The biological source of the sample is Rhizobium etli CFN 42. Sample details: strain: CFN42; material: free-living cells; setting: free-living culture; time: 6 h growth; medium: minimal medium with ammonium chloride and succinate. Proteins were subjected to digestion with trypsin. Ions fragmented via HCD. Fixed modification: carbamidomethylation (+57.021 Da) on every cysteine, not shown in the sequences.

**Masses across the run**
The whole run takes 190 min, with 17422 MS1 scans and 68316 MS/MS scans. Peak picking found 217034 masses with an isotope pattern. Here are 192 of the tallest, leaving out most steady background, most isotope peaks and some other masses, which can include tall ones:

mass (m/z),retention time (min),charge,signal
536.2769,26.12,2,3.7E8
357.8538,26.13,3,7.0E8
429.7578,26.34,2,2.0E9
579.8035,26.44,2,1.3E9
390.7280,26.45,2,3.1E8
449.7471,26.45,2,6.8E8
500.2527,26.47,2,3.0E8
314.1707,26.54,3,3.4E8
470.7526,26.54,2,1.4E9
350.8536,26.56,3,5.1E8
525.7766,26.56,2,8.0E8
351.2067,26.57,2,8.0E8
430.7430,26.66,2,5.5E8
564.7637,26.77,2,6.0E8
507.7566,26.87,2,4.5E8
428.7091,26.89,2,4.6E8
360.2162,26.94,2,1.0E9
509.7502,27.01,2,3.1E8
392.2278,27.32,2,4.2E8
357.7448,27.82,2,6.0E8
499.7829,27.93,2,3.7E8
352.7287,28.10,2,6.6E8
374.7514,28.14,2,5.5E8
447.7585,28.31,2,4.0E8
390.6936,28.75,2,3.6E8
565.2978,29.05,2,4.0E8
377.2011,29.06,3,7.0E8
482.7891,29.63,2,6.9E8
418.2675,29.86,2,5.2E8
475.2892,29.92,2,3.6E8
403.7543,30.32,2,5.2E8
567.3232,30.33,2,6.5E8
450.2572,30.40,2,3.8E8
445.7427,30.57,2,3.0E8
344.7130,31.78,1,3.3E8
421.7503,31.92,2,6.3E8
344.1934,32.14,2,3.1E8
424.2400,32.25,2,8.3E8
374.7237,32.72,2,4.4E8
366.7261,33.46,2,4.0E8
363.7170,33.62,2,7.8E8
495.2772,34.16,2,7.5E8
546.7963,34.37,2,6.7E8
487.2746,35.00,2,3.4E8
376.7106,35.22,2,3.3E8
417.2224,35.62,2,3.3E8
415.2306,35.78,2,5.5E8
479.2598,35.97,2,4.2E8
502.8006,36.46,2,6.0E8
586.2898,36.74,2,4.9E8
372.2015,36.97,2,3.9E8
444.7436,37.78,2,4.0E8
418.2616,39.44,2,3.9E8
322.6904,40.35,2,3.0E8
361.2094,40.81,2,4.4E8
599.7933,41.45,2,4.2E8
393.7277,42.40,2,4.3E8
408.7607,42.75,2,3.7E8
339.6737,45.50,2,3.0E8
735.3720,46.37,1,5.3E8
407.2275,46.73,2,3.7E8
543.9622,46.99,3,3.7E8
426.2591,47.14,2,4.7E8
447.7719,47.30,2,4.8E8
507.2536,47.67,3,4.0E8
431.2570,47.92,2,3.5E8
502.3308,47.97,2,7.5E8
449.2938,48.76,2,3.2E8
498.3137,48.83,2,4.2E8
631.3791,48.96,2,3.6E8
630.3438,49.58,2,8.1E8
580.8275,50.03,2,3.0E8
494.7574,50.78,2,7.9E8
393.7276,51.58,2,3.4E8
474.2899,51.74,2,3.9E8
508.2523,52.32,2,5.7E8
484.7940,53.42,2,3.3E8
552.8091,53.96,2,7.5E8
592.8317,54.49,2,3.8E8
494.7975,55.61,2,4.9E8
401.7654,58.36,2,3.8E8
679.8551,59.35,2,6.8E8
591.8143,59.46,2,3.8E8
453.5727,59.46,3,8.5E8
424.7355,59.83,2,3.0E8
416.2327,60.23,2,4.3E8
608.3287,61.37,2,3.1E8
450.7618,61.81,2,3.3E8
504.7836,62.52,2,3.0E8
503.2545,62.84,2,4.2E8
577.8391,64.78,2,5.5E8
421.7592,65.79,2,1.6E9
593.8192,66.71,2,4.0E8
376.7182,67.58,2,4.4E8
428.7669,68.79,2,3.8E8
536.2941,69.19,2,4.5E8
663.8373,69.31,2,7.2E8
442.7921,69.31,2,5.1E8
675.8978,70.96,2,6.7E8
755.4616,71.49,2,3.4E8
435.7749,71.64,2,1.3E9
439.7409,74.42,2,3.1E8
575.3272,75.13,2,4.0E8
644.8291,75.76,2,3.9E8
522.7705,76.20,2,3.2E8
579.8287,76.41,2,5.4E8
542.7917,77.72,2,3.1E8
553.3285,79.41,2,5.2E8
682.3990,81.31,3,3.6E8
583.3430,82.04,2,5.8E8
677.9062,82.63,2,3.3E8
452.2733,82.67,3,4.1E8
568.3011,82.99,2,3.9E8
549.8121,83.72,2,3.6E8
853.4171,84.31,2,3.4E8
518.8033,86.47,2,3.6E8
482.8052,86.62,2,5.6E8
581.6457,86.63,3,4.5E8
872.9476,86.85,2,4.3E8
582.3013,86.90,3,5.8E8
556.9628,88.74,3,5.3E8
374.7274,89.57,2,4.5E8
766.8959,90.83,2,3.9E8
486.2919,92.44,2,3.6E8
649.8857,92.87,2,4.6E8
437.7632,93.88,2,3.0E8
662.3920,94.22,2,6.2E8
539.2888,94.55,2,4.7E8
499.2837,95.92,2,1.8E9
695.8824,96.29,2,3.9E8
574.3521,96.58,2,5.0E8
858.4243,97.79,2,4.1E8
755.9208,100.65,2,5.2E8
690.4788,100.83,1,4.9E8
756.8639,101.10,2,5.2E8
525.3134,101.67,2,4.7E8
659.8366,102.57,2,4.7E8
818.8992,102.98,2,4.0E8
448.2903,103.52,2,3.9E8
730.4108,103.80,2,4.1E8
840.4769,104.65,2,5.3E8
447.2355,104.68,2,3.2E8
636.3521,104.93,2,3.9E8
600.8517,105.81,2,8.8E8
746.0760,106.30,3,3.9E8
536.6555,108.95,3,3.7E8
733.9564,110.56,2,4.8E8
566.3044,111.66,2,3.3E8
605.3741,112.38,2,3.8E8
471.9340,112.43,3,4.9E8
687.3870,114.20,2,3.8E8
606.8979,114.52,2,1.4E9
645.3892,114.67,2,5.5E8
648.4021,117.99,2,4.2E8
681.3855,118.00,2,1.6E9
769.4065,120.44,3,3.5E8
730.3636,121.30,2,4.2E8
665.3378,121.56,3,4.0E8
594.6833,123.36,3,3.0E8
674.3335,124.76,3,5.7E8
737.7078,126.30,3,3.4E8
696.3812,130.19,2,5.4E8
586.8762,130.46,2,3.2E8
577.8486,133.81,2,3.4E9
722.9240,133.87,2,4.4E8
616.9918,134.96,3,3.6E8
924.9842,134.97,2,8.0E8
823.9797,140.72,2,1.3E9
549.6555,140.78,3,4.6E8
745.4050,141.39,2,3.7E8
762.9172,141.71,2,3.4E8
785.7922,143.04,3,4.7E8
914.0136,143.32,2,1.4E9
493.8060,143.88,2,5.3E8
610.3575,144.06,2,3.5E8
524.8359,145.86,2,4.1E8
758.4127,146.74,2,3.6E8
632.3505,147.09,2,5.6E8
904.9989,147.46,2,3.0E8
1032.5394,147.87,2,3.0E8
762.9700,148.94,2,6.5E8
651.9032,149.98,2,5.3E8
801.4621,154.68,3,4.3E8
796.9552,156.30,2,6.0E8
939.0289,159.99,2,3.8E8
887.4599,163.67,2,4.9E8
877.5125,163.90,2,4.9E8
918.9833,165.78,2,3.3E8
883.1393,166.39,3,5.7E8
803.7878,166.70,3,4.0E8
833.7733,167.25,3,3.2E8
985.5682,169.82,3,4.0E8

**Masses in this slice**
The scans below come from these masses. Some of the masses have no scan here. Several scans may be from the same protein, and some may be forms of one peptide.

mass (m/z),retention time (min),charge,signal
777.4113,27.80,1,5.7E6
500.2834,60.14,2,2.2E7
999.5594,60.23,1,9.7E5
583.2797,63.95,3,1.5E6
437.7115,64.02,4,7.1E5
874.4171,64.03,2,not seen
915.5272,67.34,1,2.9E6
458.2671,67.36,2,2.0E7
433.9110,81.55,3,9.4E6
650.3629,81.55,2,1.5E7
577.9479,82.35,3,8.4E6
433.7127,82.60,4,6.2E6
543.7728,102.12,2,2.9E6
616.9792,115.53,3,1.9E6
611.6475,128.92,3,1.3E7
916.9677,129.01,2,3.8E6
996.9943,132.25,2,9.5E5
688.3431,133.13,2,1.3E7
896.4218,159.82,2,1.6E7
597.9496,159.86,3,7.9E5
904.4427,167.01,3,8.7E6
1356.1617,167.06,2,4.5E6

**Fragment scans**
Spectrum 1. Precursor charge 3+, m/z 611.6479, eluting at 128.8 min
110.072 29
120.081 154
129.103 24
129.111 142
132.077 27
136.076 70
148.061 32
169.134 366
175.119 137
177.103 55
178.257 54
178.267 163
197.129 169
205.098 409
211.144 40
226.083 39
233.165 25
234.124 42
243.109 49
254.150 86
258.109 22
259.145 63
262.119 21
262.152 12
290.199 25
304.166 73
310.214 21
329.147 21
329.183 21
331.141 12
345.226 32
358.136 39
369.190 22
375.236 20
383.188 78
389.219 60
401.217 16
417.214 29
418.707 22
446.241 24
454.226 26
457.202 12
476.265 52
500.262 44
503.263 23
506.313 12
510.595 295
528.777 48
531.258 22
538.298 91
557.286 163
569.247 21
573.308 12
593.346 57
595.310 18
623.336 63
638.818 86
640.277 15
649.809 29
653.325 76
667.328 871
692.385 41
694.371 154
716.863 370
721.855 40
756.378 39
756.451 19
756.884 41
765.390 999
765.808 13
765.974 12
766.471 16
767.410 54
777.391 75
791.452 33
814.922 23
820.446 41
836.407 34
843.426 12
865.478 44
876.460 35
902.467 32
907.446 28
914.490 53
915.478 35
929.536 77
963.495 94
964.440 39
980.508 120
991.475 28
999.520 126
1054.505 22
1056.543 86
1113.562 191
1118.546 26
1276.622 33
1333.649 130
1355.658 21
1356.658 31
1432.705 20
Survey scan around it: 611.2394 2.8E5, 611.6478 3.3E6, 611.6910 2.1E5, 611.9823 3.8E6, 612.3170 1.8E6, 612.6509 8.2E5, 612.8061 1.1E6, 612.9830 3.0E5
Rank 1: FGVPVGYGGPHAAFMAVR
ID confidence: 99%
Runners-up: -
Protein: Glycine dehydrogenase (decarboxylating) (gcvP, Q2K813)
Peak labels: y1 = 175.119 | y3 = 345.226 | y4 = 476.265 | y5 = 623.336 | y6 = 694.371 | y8 = 902.467 | y9 = 999.520 | y9^2 = 500.262 | y10 = 1056.543 | y10^2 = 528.777 | y11 = 1113.562 | y11^2 = 557.286 | y12 = 1276.622 | y12^2 = 638.818 | y13 = 1333.649 | y13^2 = 667.328 | y14 = 1432.705 | y14^2 = 716.863 | y15^2 = 765.390 | y15^3 = 510.595 | y16^2 = 814.922 | y17^2 = 843.426 | b2 = 205.098 | b3 = 304.166 | b4 = 401.217 | b8 = 777.391 | a2 = 177.103 | internal-VP-CO = 169.134 | internal-VP = 197.129 | internal-GVP = 254.150 | internal-PVGY = 417.214 | internal-PVGYGG = 531.258 | Imm-H = 110.072 | Imm-F = 120.081 | Imm-Y = 136.076

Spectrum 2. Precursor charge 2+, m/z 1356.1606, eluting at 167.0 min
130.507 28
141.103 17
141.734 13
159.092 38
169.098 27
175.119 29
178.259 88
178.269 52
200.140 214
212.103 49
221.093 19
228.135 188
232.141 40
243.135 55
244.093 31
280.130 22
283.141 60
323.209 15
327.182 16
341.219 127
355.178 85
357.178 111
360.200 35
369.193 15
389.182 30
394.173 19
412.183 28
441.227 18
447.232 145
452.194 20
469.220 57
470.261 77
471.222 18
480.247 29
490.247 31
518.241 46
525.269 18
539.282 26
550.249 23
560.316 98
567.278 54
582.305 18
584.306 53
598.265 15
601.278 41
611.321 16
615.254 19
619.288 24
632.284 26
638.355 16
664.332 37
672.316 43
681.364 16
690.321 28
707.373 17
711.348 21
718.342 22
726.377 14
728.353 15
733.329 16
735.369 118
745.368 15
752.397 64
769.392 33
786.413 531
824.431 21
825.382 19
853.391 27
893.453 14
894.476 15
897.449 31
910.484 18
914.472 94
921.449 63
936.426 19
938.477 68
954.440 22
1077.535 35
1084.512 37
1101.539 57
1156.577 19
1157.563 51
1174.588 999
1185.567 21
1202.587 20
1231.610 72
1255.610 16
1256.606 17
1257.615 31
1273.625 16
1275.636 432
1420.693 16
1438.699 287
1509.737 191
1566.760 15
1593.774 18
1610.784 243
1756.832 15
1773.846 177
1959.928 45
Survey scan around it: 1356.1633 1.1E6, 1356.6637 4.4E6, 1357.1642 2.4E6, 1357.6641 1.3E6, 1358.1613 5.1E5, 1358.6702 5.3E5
Rank 1: NILENPAWYTAYTPYQPEISQGR
ID confidence: 99%
Runners-up: -
Protein: Glycine dehydrogenase (decarboxylating) (gcvP, Q2K813)
Peak labels: y1 = 175.119 | y2 = 232.141 | y3 = 360.200 | y4 = 447.232 | y5 = 560.316 | y7 = 786.413 | y8 = 914.472 | y9 = 1077.535 | y10 = 1174.588 | y11 = 1275.636 | y12 = 1438.699 | y13 = 1509.737 | y14 = 1610.784 | y15 = 1773.846 | y16 = 1959.928 | b2 = 228.135 | b3 = 341.219 | b4 = 470.261 | b5 = 584.306 | b6 = 681.364 | b7 = 752.397 | b8 = 938.477 | b9 = 1101.539 | b10 = 1202.587 | b11 = 1273.625 | y7-NH3 = 769.392 | y8-NH3 = 897.449 | y10-H2O = 1156.577 | y10-NH3 = 1157.563 | y11-H2O = 1257.615 | y12-H2O = 1420.693 | y15-NH3 = 1756.832 | b3-H2O = 323.209 | b5-NH3 = 567.278 | b6-NH3 = 664.332 | b7-NH3 = 735.369 | b8-NH3 = 921.449 | b9-NH3 = 1084.512 | b10-NH3 = 1185.567 | b11-H2O = 1255.610 | b11-NH3 = 1256.606 | a2 = 200.140 | a8 = 910.484 | internal-PA-CO = 141.103 | internal-PA = 169.098 | internal-NP = 212.103 | internal-LE = 243.135 | internal-EN = 244.093 | internal-NPA = 283.141 | internal-PAW = 355.178 | internal-LEN = 357.178 | internal-PYQ = 389.182 | internal-ENPA = 412.183 | internal-NPAW = 469.220 | internal-PAWY = 518.241 | internal-PAWYT = 619.288 | Imm-W = 159.092

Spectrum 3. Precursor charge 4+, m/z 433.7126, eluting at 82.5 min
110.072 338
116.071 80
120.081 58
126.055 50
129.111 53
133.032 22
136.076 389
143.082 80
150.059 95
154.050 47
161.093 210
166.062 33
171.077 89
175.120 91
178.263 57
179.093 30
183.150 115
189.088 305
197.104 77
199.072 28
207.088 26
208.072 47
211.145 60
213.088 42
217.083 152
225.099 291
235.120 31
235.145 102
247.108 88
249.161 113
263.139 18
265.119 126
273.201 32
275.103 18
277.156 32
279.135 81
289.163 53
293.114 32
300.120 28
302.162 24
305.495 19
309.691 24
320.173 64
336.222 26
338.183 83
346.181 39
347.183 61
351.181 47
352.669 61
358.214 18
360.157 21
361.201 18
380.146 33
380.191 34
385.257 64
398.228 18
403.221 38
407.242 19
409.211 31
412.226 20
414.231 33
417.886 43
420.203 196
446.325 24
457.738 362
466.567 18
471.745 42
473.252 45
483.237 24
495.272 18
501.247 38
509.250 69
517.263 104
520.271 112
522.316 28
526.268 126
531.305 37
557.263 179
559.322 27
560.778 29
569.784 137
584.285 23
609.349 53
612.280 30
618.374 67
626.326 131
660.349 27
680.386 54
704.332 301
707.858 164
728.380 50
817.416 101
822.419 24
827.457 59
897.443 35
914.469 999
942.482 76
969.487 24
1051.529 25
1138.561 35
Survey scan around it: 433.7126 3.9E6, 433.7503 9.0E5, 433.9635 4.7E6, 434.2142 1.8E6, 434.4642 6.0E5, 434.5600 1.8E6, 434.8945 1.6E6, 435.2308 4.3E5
Rank 1: TSEYLSHPIFHMNR
ID confidence: 99%
Runners-up: -
Protein: Glycine dehydrogenase (decarboxylating) (gcvP, Q2K813)
Peak labels: y1 = 175.120 | y2 = 289.163 | y3 = 420.203 | y4 = 557.263 | y4^2 = 279.135 | y5 = 704.332 | y5^2 = 352.669 | y6 = 817.416 | y6^2 = 409.211 | y7 = 914.469 | y7^2 = 457.738 | y7^3 = 305.495 | y8 = 1051.529 | y8^2 = 526.268 | y8^3 = 351.181 | y9 = 1138.561 | y9^2 = 569.784 | y9^3 = 380.191 | y10^2 = 626.326 | y10^3 = 417.886 | y11^2 = 707.858 | b2 = 189.088 | y7-NH3 = 897.443 | y9-H2O^2 = 560.778 | b2-H2O = 171.077 | b3-H2O = 300.120 | a2 = 161.093 | internal-PI-CO = 183.150 | internal-SH-CO = 197.104 | internal-SE-H2O = 199.072 | internal-SH-H2O = 207.088 | internal-PI = 211.145 | internal-SE = 217.083 | internal-SH = 225.099 | internal-HP = 235.120 | internal-YL-CO = 249.161 | internal-EY-CO = 265.119 | internal-EY-H2O = 275.103 | internal-YL = 277.156 | internal-EY = 293.114 | internal-LSH-H2O = 320.173 | internal-LSH = 338.183 | internal-PIF = 358.214 | internal-SEY = 380.146 | internal-HPIF = 495.272 | internal-YLSH = 501.247 | Imm-H = 110.072 | Imm-F = 120.081 | Imm-Y = 136.076

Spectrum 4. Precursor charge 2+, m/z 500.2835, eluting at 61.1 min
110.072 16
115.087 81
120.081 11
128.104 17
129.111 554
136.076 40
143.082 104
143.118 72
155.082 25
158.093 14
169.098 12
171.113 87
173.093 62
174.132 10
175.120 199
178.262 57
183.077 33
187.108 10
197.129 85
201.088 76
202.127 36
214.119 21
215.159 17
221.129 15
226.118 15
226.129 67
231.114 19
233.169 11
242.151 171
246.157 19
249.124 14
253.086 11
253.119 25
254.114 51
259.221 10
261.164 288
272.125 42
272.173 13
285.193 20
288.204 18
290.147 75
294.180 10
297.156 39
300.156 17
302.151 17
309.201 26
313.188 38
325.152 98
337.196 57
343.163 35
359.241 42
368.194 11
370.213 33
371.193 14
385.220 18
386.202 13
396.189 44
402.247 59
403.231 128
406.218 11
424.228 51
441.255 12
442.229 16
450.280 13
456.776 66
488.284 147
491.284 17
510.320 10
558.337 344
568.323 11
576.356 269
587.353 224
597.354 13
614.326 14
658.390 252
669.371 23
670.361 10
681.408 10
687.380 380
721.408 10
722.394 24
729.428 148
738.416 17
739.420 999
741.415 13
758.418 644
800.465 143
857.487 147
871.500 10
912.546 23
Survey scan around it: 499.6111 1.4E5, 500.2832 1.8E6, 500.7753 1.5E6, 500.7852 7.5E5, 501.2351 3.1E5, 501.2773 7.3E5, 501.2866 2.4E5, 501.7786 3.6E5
Rank 1: AAVAEGVNLR
ID confidence: 99%
Runners-up: -
Protein: Glycine dehydrogenase (decarboxylating) (gcvP, Q2K813)
Peak labels: y1 = 175.120 | y2 = 288.204 | y3 = 402.247 | y5 = 558.337 | y6 = 687.380 | y7 = 758.418 | y8 = 857.487 | b2 = 143.082 | b3 = 242.151 | b4 = 313.188 | b5 = 442.229 | y1-NH3 = 158.093 | y3-NH3 = 385.220 | y6-H2O = 669.371 | a2 = 115.087 | a4 = 285.193 | prec-H2O^2 = 491.284 | internal-VAE = 300.156 | internal-AVAE = 371.193
Probable co-eluting peptide: EAAAAVELAR, charge 2, m/z 500.78; its peaks: b2 = 201.088 | y2 = 246.157 | b3 = 272.125 | b4 = 343.163 | y3 = 359.241 | y4 = 488.284 | y5 = 587.353 | y6 = 658.390 | y7 = 729.428 | y8 = 800.465 | y9 = 871.500

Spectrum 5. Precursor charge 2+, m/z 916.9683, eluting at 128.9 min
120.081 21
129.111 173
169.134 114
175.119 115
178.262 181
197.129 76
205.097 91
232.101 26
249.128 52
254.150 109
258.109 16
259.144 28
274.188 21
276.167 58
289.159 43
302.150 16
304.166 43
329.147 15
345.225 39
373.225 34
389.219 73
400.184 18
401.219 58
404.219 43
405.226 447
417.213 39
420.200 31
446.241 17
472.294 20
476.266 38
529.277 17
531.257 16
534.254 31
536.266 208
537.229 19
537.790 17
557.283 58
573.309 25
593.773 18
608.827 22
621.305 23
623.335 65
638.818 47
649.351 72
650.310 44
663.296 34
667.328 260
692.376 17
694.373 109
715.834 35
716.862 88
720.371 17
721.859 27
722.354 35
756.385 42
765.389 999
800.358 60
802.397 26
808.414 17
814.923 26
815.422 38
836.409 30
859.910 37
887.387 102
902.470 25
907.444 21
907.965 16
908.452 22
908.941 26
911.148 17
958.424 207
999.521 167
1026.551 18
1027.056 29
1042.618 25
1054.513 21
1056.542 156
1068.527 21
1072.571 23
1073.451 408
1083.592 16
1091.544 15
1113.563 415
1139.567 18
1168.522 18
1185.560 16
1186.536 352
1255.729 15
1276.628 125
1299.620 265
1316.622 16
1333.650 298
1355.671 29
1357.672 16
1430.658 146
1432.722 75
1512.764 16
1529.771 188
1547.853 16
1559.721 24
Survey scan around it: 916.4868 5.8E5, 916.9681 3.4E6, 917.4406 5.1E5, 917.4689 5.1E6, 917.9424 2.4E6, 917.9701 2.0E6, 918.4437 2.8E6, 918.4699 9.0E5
Same neutral mass as scan 1, in a different charge state and at about the same time. Recurring here: scan 1's y12, y12^2, y13, y13^2, y14, y14^2, y15^2 and y16^2.
Rank 1: FGVPVGYGGPHAAFMAVR
ID confidence: 99%
Runners-up: -
Protein: Glycine dehydrogenase (decarboxylating) (gcvP, Q2K813)
Peak labels: y1 = 175.119 | y2 = 274.188 | y3 = 345.225 | y4 = 476.266 | y5 = 623.335 | y6 = 694.373 | y8 = 902.470 | y9 = 999.521 | y10 = 1056.542 | y11 = 1113.563 | y11^2 = 557.283 | y12 = 1276.628 | y12^2 = 638.818 | y13 = 1333.650 | y13^2 = 667.328 | y14 = 1432.722 | y14^2 = 716.862 | y15 = 1529.771 | y15^2 = 765.389 | y16^2 = 814.923 | b2 = 205.097 | b3 = 304.166 | b4 = 401.219 | b7 = 720.371 | b11 = 1068.527 | b12 = 1139.567 | b14 = 1357.672 | y13-NH3 = 1316.622 | a4 = 373.225 | a7 = 692.376 | prec-H2O^2 = 907.965 | prec-NH3^2 = 908.452 | internal-VP-CO = 169.134 | internal-VP = 197.129 | internal-GVP = 254.150 | internal-PVGY = 417.213 | internal-PVGYGG = 531.257 | Imm-F = 120.081 | y16^2+i = 815.422

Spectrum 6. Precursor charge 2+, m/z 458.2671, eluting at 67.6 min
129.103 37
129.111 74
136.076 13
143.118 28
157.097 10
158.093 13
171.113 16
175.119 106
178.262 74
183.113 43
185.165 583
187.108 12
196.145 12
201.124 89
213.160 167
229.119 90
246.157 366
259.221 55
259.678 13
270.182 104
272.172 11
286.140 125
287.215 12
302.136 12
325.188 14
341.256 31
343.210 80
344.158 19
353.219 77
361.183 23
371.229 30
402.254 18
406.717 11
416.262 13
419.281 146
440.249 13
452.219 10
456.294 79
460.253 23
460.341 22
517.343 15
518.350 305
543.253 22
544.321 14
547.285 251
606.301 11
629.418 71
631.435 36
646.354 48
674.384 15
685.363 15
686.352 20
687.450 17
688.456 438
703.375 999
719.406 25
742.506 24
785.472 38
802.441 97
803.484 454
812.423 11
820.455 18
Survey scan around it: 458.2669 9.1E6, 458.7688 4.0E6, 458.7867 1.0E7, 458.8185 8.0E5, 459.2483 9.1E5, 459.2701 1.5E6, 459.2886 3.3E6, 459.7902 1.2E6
Rank 1: LVGVSVDAR
ID confidence: 99%
Runners-up: -
Protein: Glycine dehydrogenase (decarboxylating) (gcvP, Q2K813)
Peak labels: y1 = 175.119 | y2 = 246.157 | y3 = 361.183 | y4 = 460.253 | y5 = 547.285 | y6 = 646.354 | y7 = 703.375 | y8 = 802.441 | b2 = 213.160 | b3 = 270.182 | y1-NH3 = 158.093 | y3-NH3 = 344.158 | y7-H2O = 685.363 | y7-NH3 = 686.352 | a2 = 185.165 | internal-VG-CO = 129.103 | internal-VG = 157.097 | internal-VS = 187.108 | internal-VDA = 286.140 | internal-SVD = 302.136

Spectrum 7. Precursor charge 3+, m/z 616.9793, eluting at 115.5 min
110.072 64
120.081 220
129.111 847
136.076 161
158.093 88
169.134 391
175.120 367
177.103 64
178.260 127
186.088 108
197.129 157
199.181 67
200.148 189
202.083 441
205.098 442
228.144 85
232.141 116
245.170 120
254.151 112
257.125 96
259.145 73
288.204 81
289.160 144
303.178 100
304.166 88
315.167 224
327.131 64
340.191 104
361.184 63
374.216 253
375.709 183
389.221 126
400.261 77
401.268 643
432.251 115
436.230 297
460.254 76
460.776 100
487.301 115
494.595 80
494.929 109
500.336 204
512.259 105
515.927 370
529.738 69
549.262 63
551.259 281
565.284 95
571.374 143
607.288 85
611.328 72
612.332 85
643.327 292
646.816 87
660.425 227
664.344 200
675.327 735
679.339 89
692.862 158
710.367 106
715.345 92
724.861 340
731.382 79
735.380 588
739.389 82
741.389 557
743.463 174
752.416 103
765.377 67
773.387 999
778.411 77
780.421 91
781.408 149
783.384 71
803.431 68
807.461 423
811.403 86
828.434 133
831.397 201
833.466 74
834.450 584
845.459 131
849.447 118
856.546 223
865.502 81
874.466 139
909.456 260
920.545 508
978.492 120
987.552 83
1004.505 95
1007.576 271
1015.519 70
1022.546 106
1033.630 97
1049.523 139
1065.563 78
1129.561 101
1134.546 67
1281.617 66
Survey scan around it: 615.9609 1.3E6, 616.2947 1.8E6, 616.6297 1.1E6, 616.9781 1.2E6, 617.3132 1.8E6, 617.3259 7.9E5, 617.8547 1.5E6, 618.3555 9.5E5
Relative to scan 5, this peptide measures about 15.99 Da heavier. Shared peaks include scan 5's b2, b3 and y1. Moved by the same mass, divided by the ion's charge: that scan's y6 to 710.367, y9 to 1015.519, y11 to 1129.561, y11^2 to 565.284, y12^2 to 646.816.
Rank 1: FGVPVGYGGPHAAFM[Oxidation]AVR
ID confidence: 99%
Runners-up: -
Protein: Glycine dehydrogenase (decarboxylating) (gcvP, Q2K813)
Peak labels: y1 = 175.120 | y6 = 710.367 | y7 = 781.408 | y9 = 1015.519 | y11 = 1129.561 | y11^2 = 565.284 | y12^2 = 646.816 | y13^2 = 675.327 | y14^2 = 724.861 | y15^2 = 773.387 | y15^3 = 515.927 | b2 = 205.098 | b3 = 304.166 | b14^2 = 679.339 | y1-NH3 = 158.093 | y11-CH4SO = 1065.563 | y13-CH4SO^2 = 643.327 | y14-CH4SO^2 = 692.862 | y15-CH4SO^2 = 741.389 | a2 = 177.103 | internal-GVP = 254.151 | Imm-H = 110.072 | Imm-F = 120.081 | Imm-Y = 136.076

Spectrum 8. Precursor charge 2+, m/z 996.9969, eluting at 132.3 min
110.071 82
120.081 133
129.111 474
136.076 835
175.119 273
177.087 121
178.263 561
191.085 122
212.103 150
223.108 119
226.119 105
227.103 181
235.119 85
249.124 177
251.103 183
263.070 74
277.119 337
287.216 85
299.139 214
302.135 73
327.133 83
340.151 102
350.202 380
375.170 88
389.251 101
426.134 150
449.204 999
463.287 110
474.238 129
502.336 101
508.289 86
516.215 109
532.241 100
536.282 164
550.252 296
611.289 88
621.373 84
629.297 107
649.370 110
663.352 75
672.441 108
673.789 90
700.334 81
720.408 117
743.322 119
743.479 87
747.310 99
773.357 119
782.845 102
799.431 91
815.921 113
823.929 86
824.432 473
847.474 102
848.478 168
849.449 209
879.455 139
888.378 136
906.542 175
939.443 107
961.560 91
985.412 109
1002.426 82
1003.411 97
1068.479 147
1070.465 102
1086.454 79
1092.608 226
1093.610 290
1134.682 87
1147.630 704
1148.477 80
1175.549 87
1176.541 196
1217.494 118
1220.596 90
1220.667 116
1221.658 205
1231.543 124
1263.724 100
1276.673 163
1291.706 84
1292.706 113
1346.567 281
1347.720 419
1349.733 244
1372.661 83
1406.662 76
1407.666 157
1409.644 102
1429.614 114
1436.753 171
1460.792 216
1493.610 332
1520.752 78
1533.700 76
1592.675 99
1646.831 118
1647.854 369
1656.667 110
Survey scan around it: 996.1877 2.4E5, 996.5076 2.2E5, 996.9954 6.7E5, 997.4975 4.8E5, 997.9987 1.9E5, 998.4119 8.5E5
Rank 1: SMQPNSGAQGEYAGLLTIR
ID confidence: 95%
Runners-up: -
Protein: Glycine dehydrogenase (decarboxylating) (gcvP, Q2K813)
Peak labels: y1 = 175.119 | y3 = 389.251 | y4 = 502.336 | y6 = 672.441 | y7 = 743.479 | y8 = 906.542 | y10 = 1092.608 | y11 = 1220.667 | y12 = 1291.706 | y16^2 = 823.929 | a2 = 191.085 | Imm-Y = 136.076 | y10+i = 1093.610 | y12+i = 1292.706

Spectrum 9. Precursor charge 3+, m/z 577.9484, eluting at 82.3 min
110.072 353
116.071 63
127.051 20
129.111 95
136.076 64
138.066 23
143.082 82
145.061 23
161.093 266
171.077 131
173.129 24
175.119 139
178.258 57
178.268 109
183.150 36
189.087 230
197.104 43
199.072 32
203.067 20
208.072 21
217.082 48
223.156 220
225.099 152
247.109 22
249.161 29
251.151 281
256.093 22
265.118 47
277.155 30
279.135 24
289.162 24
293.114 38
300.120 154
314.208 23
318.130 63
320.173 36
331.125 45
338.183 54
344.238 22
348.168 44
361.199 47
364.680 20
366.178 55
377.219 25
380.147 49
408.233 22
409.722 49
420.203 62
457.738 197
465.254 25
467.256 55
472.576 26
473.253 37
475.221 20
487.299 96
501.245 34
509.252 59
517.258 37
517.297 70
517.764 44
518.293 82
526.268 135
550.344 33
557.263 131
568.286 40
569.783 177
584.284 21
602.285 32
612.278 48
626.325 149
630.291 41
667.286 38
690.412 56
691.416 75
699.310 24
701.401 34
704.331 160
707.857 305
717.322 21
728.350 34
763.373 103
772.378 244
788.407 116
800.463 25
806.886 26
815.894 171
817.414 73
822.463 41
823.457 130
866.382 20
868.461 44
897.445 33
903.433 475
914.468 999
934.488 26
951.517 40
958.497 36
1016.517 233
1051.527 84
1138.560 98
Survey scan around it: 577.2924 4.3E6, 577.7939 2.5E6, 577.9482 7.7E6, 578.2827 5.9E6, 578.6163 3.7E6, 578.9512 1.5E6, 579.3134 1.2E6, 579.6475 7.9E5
Same neutral mass as scan 3, in a different charge state and at about the same time. The peaks in common include scan 3's y7, y7^2, y8, y8^2, y9, y9^2, y10^2 and y11^2.
Rank 1: TSEYLSHPIFHMNR
ID confidence: 99%
Runners-up: -
Protein: Glycine dehydrogenase (decarboxylating) (gcvP, Q2K813)
Peak labels: y1 = 175.119 | y2 = 289.162 | y3 = 420.203 | y4 = 557.263 | y4^2 = 279.135 | y5 = 704.331 | y6 = 817.414 | y7 = 914.468 | y7^2 = 457.738 | y8 = 1051.527 | y8^2 = 526.268 | y9 = 1138.560 | y9^2 = 569.783 | y10^2 = 626.325 | y11^2 = 707.857 | y12^2 = 772.378 | y13^2 = 815.894 | b2 = 189.087 | b3 = 318.130 | y7-NH3 = 897.445 | y12-H2O^2 = 763.373 | y13-H2O^2 = 806.886 | b2-H2O = 171.077 | b3-H2O = 300.120 | a2 = 161.093 | internal-SH-CO = 197.104 | internal-SE-H2O = 199.072 | internal-SE = 217.082 | internal-SH = 225.099 | internal-YL-CO = 249.161 | internal-EY-CO = 265.118 | internal-YL = 277.155 | internal-EY = 293.114 | internal-LSH-H2O = 320.173 | internal-LSH = 338.183 | internal-SEY = 380.147 | internal-YLSH = 501.245 | Imm-H = 110.072 | Imm-Y = 136.076

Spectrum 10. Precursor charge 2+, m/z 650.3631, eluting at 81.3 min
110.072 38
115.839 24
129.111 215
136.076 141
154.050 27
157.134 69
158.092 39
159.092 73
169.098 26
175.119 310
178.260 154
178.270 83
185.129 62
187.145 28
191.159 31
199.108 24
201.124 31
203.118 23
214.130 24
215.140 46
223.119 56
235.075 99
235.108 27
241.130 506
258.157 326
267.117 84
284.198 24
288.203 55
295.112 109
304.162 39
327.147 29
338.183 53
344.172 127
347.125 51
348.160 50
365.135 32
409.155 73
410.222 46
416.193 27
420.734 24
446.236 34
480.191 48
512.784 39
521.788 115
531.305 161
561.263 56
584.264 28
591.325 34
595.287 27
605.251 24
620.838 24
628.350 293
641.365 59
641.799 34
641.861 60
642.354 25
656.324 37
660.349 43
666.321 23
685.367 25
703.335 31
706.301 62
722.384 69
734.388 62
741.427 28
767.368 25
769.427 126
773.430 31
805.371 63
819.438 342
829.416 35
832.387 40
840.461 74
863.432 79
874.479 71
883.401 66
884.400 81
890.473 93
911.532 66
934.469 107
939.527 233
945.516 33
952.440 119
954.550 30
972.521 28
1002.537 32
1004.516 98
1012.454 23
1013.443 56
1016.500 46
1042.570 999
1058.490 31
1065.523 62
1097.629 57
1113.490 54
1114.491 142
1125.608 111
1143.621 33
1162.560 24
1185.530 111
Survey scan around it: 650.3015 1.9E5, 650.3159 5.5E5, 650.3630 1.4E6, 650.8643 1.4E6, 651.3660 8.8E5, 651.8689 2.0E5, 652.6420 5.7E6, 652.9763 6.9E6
Rank 1: TRPATLEAVWR
ID confidence: 99%
Runners-up: -
Protein: Glycine dehydrogenase (decarboxylating) (gcvP, Q2K813)
Peak labels: y1 = 175.119 | y4 = 531.305 | y5 = 660.349 | y6 = 773.430 | y7 = 874.479 | y8 = 945.516 | y9 = 1042.570 | y9^2 = 521.788 | b2 = 258.157 | b7 = 769.427 | b8 = 840.461 | b8^2 = 420.734 | b9 = 939.527 | b10 = 1125.608 | y1-NH3 = 158.092 | y2-NH3 = 344.172 | y9-H2O^2 = 512.784 | y10-NH3^2 = 591.325 | b2-NH3 = 241.130 | b3-NH3 = 338.183 | a7 = 741.427 | a9 = 911.532 | prec-H2O^2 = 641.365 | internal-PA = 169.098 | internal-TL-CO = 187.145 | internal-TL = 215.140 | Imm-W = 159.092 | prec-H2O^2+i = 641.861
Probable co-eluting peptide: AVIALESNPETR, charge 2, m/z 650.35; its peaks: b3 = 284.198 | y6 = 703.335 | y7 = 832.387 | y9 = 1016.500

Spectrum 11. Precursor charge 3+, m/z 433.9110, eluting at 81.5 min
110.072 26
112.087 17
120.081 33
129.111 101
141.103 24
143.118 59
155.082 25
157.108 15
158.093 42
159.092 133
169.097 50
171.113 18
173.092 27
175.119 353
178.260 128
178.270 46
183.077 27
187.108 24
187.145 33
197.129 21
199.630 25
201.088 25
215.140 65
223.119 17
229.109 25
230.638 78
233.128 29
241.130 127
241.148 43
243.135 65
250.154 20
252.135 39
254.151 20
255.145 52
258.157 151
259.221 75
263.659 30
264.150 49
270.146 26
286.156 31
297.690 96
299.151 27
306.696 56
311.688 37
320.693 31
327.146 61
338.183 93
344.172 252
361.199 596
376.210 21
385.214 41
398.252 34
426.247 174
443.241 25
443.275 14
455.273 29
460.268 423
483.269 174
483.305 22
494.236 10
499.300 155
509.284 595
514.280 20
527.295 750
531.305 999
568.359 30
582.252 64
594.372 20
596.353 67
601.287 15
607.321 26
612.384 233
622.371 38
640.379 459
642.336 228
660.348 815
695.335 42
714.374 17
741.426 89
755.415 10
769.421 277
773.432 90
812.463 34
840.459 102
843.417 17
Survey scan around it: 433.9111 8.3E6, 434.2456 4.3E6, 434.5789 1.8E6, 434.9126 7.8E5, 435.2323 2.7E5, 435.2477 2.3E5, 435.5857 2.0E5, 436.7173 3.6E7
Same neutral mass as scan 10, at another charge and at about the same time. Shared peaks include scan 10's b2, b7, b8, y1, y4, y5 and y6.
Rank 1: TRPATLEAVWR
ID confidence: 99%
Runners-up: -
Protein: Glycine dehydrogenase (decarboxylating) (gcvP, Q2K813)
Peak labels: y1 = 175.119 | y2 = 361.199 | y3 = 460.268 | y3^2 = 230.638 | y4 = 531.305 | y5 = 660.348 | y6 = 773.432 | b2 = 258.157 | b4 = 426.247 | b5 = 527.295 | b5^2 = 264.150 | b6 = 640.379 | b6^2 = 320.693 | b7 = 769.421 | b7^2 = 385.214 | b8 = 840.459 | y1-H2O = 157.108 | y1-NH3 = 158.093 | y2-NH3 = 344.172 | y3-NH3 = 443.241 | y4-NH3 = 514.280 | y5-H2O = 642.336 | y6-H2O = 755.415 | b2-NH3 = 241.130 | b3-NH3 = 338.183 | b5-H2O = 509.284 | b5-H2O^2 = 255.145 | b6-H2O = 622.371 | b6-H2O^2 = 311.688 | b7-H2O^2 = 376.210 | a4 = 398.252 | a5 = 499.300 | a6 = 612.384 | a7 = 741.426 | a8 = 812.463 | internal-PA-CO = 141.103 | internal-AV-CO = 143.118 | internal-AT-H2O = 155.082 | internal-PA = 169.097 | internal-AV = 171.113 | internal-AT = 173.092 | internal-EA-H2O = 183.077 | internal-TL-CO = 187.145 | internal-TL-H2O = 197.129 | internal-EA = 201.088 | internal-TL = 215.140 | internal-LE = 243.135 | internal-PAT-H2O = 252.135 | internal-PAT = 270.146 | internal-VW = 286.156 | Imm-R-NH3 = 112.087 | Imm-W = 159.092

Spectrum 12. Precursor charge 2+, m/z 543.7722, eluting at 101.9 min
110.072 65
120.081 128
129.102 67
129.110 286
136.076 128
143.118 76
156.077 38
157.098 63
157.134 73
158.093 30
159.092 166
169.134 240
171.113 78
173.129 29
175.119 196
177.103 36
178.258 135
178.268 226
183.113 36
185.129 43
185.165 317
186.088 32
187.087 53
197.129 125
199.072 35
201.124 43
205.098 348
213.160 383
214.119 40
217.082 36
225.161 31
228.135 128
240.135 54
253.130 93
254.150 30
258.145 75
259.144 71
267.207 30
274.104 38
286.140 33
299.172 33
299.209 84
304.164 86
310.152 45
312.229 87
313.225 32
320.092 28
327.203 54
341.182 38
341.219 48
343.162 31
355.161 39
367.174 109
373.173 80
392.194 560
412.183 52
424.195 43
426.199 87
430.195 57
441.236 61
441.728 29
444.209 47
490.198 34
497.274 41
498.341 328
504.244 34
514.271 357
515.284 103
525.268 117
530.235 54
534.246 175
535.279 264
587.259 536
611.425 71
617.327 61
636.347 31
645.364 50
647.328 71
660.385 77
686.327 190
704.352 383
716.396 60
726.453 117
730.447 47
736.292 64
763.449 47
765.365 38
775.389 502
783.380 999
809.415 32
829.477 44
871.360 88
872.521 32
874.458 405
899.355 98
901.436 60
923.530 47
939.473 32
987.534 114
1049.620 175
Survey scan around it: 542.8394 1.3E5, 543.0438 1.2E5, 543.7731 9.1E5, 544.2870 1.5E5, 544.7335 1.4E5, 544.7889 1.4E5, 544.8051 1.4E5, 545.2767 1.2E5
Relative to scan 1, the neutral mass is about 746.39 Da lighter. The peaks in common include scan 1's b2 and b3. Moved by the same mass: scan 1's y8 to 156.077 (y1 here), y9 to 253.130 (y2 here), y10 to 310.152 (y3 here), y11 to 367.174 (y4 here), y12 to 530.235 (y5 here).
Rank 1: FGVPVGYGGPH
ID confidence: 99%
Runners-up: -
Protein: Glycine dehydrogenase (decarboxylating) (gcvP, Q2K813)
Peak labels: y1 = 156.077 | y2 = 253.130 | y3 = 310.152 | y4 = 367.174 | y5 = 530.235 | y6 = 587.259 | y7 = 686.327 | y8 = 783.380 | y8^2 = 392.194 | y9^2 = 441.728 | y10 = 939.473 | b2 = 205.098 | b3 = 304.164 | b2-H2O = 187.087 | a2 = 177.103 | internal-GVP = 254.150 | Imm-H = 110.072 | Imm-F = 120.081 | Imm-Y = 136.076

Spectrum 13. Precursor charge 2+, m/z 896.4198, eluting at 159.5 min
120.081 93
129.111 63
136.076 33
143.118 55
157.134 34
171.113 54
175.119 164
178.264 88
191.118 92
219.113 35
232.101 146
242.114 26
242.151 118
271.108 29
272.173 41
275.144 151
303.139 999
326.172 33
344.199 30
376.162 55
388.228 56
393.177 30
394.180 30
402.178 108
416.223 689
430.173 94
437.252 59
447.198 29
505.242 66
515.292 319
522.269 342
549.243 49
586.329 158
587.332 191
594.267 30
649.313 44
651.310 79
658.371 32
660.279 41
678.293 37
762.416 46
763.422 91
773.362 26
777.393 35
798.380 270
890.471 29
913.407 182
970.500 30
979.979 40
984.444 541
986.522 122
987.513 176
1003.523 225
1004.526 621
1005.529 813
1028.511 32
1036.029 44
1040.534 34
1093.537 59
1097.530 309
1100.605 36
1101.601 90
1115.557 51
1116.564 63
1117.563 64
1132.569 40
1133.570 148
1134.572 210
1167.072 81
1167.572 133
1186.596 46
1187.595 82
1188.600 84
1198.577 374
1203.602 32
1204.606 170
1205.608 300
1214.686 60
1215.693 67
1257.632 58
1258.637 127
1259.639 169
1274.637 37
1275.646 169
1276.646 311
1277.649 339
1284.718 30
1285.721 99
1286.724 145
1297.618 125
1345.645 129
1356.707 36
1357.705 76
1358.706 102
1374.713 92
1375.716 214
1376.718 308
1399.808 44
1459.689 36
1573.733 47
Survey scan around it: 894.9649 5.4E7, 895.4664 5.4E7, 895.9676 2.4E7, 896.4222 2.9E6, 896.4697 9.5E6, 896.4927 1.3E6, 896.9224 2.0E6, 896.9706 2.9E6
Rank 1: AFGGNFTIADFEPSYR
ID confidence: 99%
Runners-up: -
Protein: Glycine dehydrogenase (decarboxylating) (gcvP, Q2K813)
Peak labels: y1 = 175.119 | y4 = 522.269 | y5 = 651.310 | y6 = 798.380 | y7 = 913.407 | y8 = 984.444 | y9 = 1097.530 | y10 = 1198.577 | y11 = 1345.645 | y12 = 1459.689 | y14 = 1573.733 | b2 = 219.113 | b5 = 447.198 | b6 = 594.267 | y4-NH3 = 505.242 | b5-NH3 = 430.173 | b7-NH3 = 678.293 | a2 = 191.118 | internal-FGGN = 376.162 | Imm-F = 120.081 | Imm-Y = 136.076

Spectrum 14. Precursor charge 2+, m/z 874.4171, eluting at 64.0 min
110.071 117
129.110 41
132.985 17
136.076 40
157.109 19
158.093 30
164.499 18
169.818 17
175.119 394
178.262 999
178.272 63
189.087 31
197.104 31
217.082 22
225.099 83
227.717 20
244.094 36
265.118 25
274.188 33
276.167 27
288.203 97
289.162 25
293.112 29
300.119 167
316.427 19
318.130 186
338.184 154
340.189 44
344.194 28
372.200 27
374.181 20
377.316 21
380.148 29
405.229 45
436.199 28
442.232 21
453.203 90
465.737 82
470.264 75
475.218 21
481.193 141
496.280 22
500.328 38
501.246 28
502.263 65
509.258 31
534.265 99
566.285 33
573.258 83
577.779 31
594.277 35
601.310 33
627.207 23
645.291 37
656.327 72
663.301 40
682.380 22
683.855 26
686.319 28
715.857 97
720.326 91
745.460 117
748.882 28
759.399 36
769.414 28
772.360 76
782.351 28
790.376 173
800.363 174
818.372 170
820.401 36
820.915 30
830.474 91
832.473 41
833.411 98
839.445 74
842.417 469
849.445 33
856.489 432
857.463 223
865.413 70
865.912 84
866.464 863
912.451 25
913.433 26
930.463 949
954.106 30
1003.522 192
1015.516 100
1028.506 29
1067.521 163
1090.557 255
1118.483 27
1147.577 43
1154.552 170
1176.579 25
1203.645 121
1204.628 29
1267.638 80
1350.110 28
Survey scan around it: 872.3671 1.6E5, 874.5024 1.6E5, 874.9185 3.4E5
Against scan 9, this peptide measures about 16.00 Da heavier. Recurring here: scan 9's b2, b3, y1 and y2. Shifted by that mass: that scan's y3 to 436.199, y4 to 573.258, y5 to 720.326, y6 to 833.411, y7 to 930.463.
Rank 1: TSEYLSHPIFHM[Oxidation]NR
ID confidence: 99%
Runners-up: -
Protein: Glycine dehydrogenase (decarboxylating) (gcvP, Q2K813)
Peak labels: y1 = 175.119 | y2 = 289.162 | y3 = 436.199 | y4 = 573.258 | y5 = 720.326 | y6 = 833.411 | y7 = 930.463 | y7^2 = 465.737 | y8 = 1067.521 | y8^2 = 534.265 | y9 = 1154.552 | y9^2 = 577.779 | y10 = 1267.638 | y11^2 = 715.857 | b2 = 189.087 | b3 = 318.130 | b4 = 481.193 | b5 = 594.277 | b7 = 818.372 | b9 = 1028.506 | y1-H2O = 157.109 | y1-NH3 = 158.093 | y3-CH4SO = 372.200 | y4-CH4SO = 509.258 | y5-CH4SO = 656.327 | y6-CH4SO = 769.414 | y7-CH4SO = 866.464 | y7-NH3 = 913.433 | y8-CH4SO = 1003.522 | y8-CH4SO^2 = 502.263 | y9-CH4SO = 1090.557 | y10-CH4SO = 1203.645 | y11-CH4SO^2 = 683.855 | b3-H2O = 300.119 | b6-H2O = 663.301 | b7-H2O = 800.363 | a5 = 566.285 | a7 = 790.376 | prec-CH4SO^2 = 842.417 | prec-H2O^2 = 865.413 | internal-LSH = 338.184 | internal-SEY = 380.148 | internal-YLSH = 501.246 | Imm-H = 110.071 | Imm-Y = 136.076 | prec-H2O^2+i = 865.912

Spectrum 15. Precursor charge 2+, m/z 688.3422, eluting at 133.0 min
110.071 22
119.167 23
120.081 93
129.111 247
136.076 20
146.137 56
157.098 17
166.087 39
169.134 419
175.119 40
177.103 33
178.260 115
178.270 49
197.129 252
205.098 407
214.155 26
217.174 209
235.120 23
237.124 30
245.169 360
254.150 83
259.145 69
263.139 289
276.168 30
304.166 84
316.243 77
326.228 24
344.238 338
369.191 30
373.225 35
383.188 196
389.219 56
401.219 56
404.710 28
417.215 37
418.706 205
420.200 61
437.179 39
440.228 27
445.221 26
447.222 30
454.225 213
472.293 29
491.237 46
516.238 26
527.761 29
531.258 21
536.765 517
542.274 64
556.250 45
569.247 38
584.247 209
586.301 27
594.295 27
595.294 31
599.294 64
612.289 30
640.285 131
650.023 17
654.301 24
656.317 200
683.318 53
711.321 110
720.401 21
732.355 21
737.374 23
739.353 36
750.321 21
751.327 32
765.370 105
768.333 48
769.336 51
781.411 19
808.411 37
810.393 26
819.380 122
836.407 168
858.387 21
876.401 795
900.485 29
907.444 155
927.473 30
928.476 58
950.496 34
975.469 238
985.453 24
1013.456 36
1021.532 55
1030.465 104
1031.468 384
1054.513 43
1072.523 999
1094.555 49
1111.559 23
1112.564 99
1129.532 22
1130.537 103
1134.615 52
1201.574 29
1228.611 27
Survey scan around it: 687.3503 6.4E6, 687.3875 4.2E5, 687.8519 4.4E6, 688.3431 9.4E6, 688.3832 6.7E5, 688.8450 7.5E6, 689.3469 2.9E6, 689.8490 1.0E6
Against scan 12, the neutral mass is about 289.14 Da heavier. Recurring here: scan 12's b2 and b3. Shifted by that mass: scan 12's y1 to 445.221 (y4 here), y2 to 542.274 (y5 here), y3 to 599.294 (y6 here), y4 to 656.317 (y7 here), y5 to 819.380 (y8 here).
Rank 1: FGVPVGYGGPHAAF
ID confidence: 99%
Runners-up: -
Protein: Glycine dehydrogenase (decarboxylating) (gcvP, Q2K813)
Peak labels: y1 = 166.087 | y2 = 237.124 | y4 = 445.221 | y5 = 542.274 | y6 = 599.294 | y7 = 656.317 | y8 = 819.380 | y9 = 876.401 | y10 = 975.469 | y11 = 1072.523 | y11^2 = 536.765 | y12^2 = 586.301 | y13 = 1228.611 | b2 = 205.098 | b3 = 304.166 | b4 = 401.219 | a2 = 177.103 | a3 = 276.168 | a4 = 373.225 | internal-GVP = 254.150 | internal-PVGY = 417.215 | internal-PVGYGG = 531.258 | Imm-H = 110.071 | Imm-F = 120.081 | Imm-Y = 136.076

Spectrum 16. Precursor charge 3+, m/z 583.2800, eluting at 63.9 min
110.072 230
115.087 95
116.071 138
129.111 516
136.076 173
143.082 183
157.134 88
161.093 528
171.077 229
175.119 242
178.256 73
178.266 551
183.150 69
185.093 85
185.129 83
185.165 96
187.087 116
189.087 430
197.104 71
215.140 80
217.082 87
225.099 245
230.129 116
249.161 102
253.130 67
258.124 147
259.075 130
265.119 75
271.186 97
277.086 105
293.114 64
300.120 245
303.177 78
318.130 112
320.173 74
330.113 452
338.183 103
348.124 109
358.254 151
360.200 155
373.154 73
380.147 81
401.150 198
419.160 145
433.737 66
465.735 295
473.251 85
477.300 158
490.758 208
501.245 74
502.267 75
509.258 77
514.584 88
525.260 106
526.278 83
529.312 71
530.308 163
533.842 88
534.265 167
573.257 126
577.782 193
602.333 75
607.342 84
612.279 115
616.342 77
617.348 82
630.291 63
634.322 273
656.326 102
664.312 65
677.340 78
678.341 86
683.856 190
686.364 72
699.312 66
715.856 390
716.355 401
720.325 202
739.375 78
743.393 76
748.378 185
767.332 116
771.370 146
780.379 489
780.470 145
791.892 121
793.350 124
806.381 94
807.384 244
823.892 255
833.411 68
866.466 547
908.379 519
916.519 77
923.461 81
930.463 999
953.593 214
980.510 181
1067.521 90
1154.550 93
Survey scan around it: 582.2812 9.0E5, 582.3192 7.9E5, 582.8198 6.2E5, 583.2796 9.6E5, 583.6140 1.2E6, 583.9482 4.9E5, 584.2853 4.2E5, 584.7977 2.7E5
The same neutral mass as scan 14, in a different charge state and at about the same time. Shared peaks include scan 14's y6, y7, y7^2, y8, y8^2, y9, y9^2 and y11^2.
Rank 1: TSEYLSHPIFHM[Oxidation]NR
ID confidence: 99%
Runners-up: -
Protein: Glycine dehydrogenase (decarboxylating) (gcvP, Q2K813)
Peak labels: y1 = 175.119 | y4 = 573.257 | y5 = 720.325 | y6 = 833.411 | y7 = 930.463 | y7^2 = 465.735 | y8 = 1067.521 | y8^2 = 534.265 | y9 = 1154.550 | y9^2 = 577.782 | y10^2 = 634.322 | y11^2 = 715.856 | y12^2 = 780.379 | y13^2 = 823.892 | b2 = 189.087 | b3 = 318.130 | y4-CH4SO = 509.258 | y5-CH4SO = 656.326 | y7-CH4SO = 866.466 | y7-CH4SO^2 = 433.737 | y8-CH4SO^2 = 502.267 | y11-CH4SO^2 = 683.856 | y12-CH4SO^2 = 748.378 | y12-H2O^2 = 771.370 | y13-CH4SO^2 = 791.892 | b2-H2O = 171.077 | b3-H2O = 300.120 | a2 = 161.093 | internal-LSH-H2O = 320.173 | internal-LSH = 338.183 | internal-SEY = 380.147 | internal-YLSH = 501.245 | Imm-H = 110.072 | Imm-Y = 136.076 | y11^2+i = 716.355
Probable co-eluting peptide: AWDEEMQTR, charge 2, m/z 583.25; its peaks: b2 = 258.124 | b3 = 373.154 | y5 = 664.312 | y6 = 793.350 | y7 = 908.379

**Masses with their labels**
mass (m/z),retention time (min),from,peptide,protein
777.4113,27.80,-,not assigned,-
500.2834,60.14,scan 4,AAVAEGVNLR,gcvP
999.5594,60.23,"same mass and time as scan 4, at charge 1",AAVAEGVNLR,gcvP
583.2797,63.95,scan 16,TSEYLSHPIFHM[Oxidation]NR,gcvP
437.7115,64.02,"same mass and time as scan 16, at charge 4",TSEYLSHPIFHM[Oxidation]NR,gcvP
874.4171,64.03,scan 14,TSEYLSHPIFHM[Oxidation]NR,gcvP
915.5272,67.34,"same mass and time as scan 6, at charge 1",LVGVSVDAR,gcvP
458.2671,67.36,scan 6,LVGVSVDAR,gcvP
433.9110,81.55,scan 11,TRPATLEAVWR,gcvP
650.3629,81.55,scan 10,TRPATLEAVWR,gcvP
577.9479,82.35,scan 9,TSEYLSHPIFHMNR,gcvP
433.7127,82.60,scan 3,TSEYLSHPIFHMNR,gcvP
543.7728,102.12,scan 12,FGVPVGYGGPH,gcvP
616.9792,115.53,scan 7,FGVPVGYGGPHAAFM[Oxidation]AVR,gcvP
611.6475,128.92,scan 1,FGVPVGYGGPHAAFMAVR,gcvP
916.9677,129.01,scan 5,FGVPVGYGGPHAAFMAVR,gcvP
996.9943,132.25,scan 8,SMQPNSGAQGEYAGLLTIR,gcvP
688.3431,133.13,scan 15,FGVPVGYGGPHAAF,gcvP
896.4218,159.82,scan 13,AFGGNFTIADFEPSYR,gcvP
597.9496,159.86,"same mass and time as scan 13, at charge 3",AFGGNFTIADFEPSYR,gcvP
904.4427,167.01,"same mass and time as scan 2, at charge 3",NILENPAWYTAYTPYQPEISQGR,gcvP
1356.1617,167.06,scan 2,NILENPAWYTAYTPYQPEISQGR,gcvP

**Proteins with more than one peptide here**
- Scans 1, 2, 3, 4, 5, 6, 7, 8, 9, 10, 11, 12, 13, 14, 15 and 16: 10 peptides of Glycine dehydrogenase (decarboxylating) (gcvP, Q2K813). These scans cover residues 105-127, 276-293, 304-312, 408-417, 432-458, 466-479 and 562-580 of its 954 residues.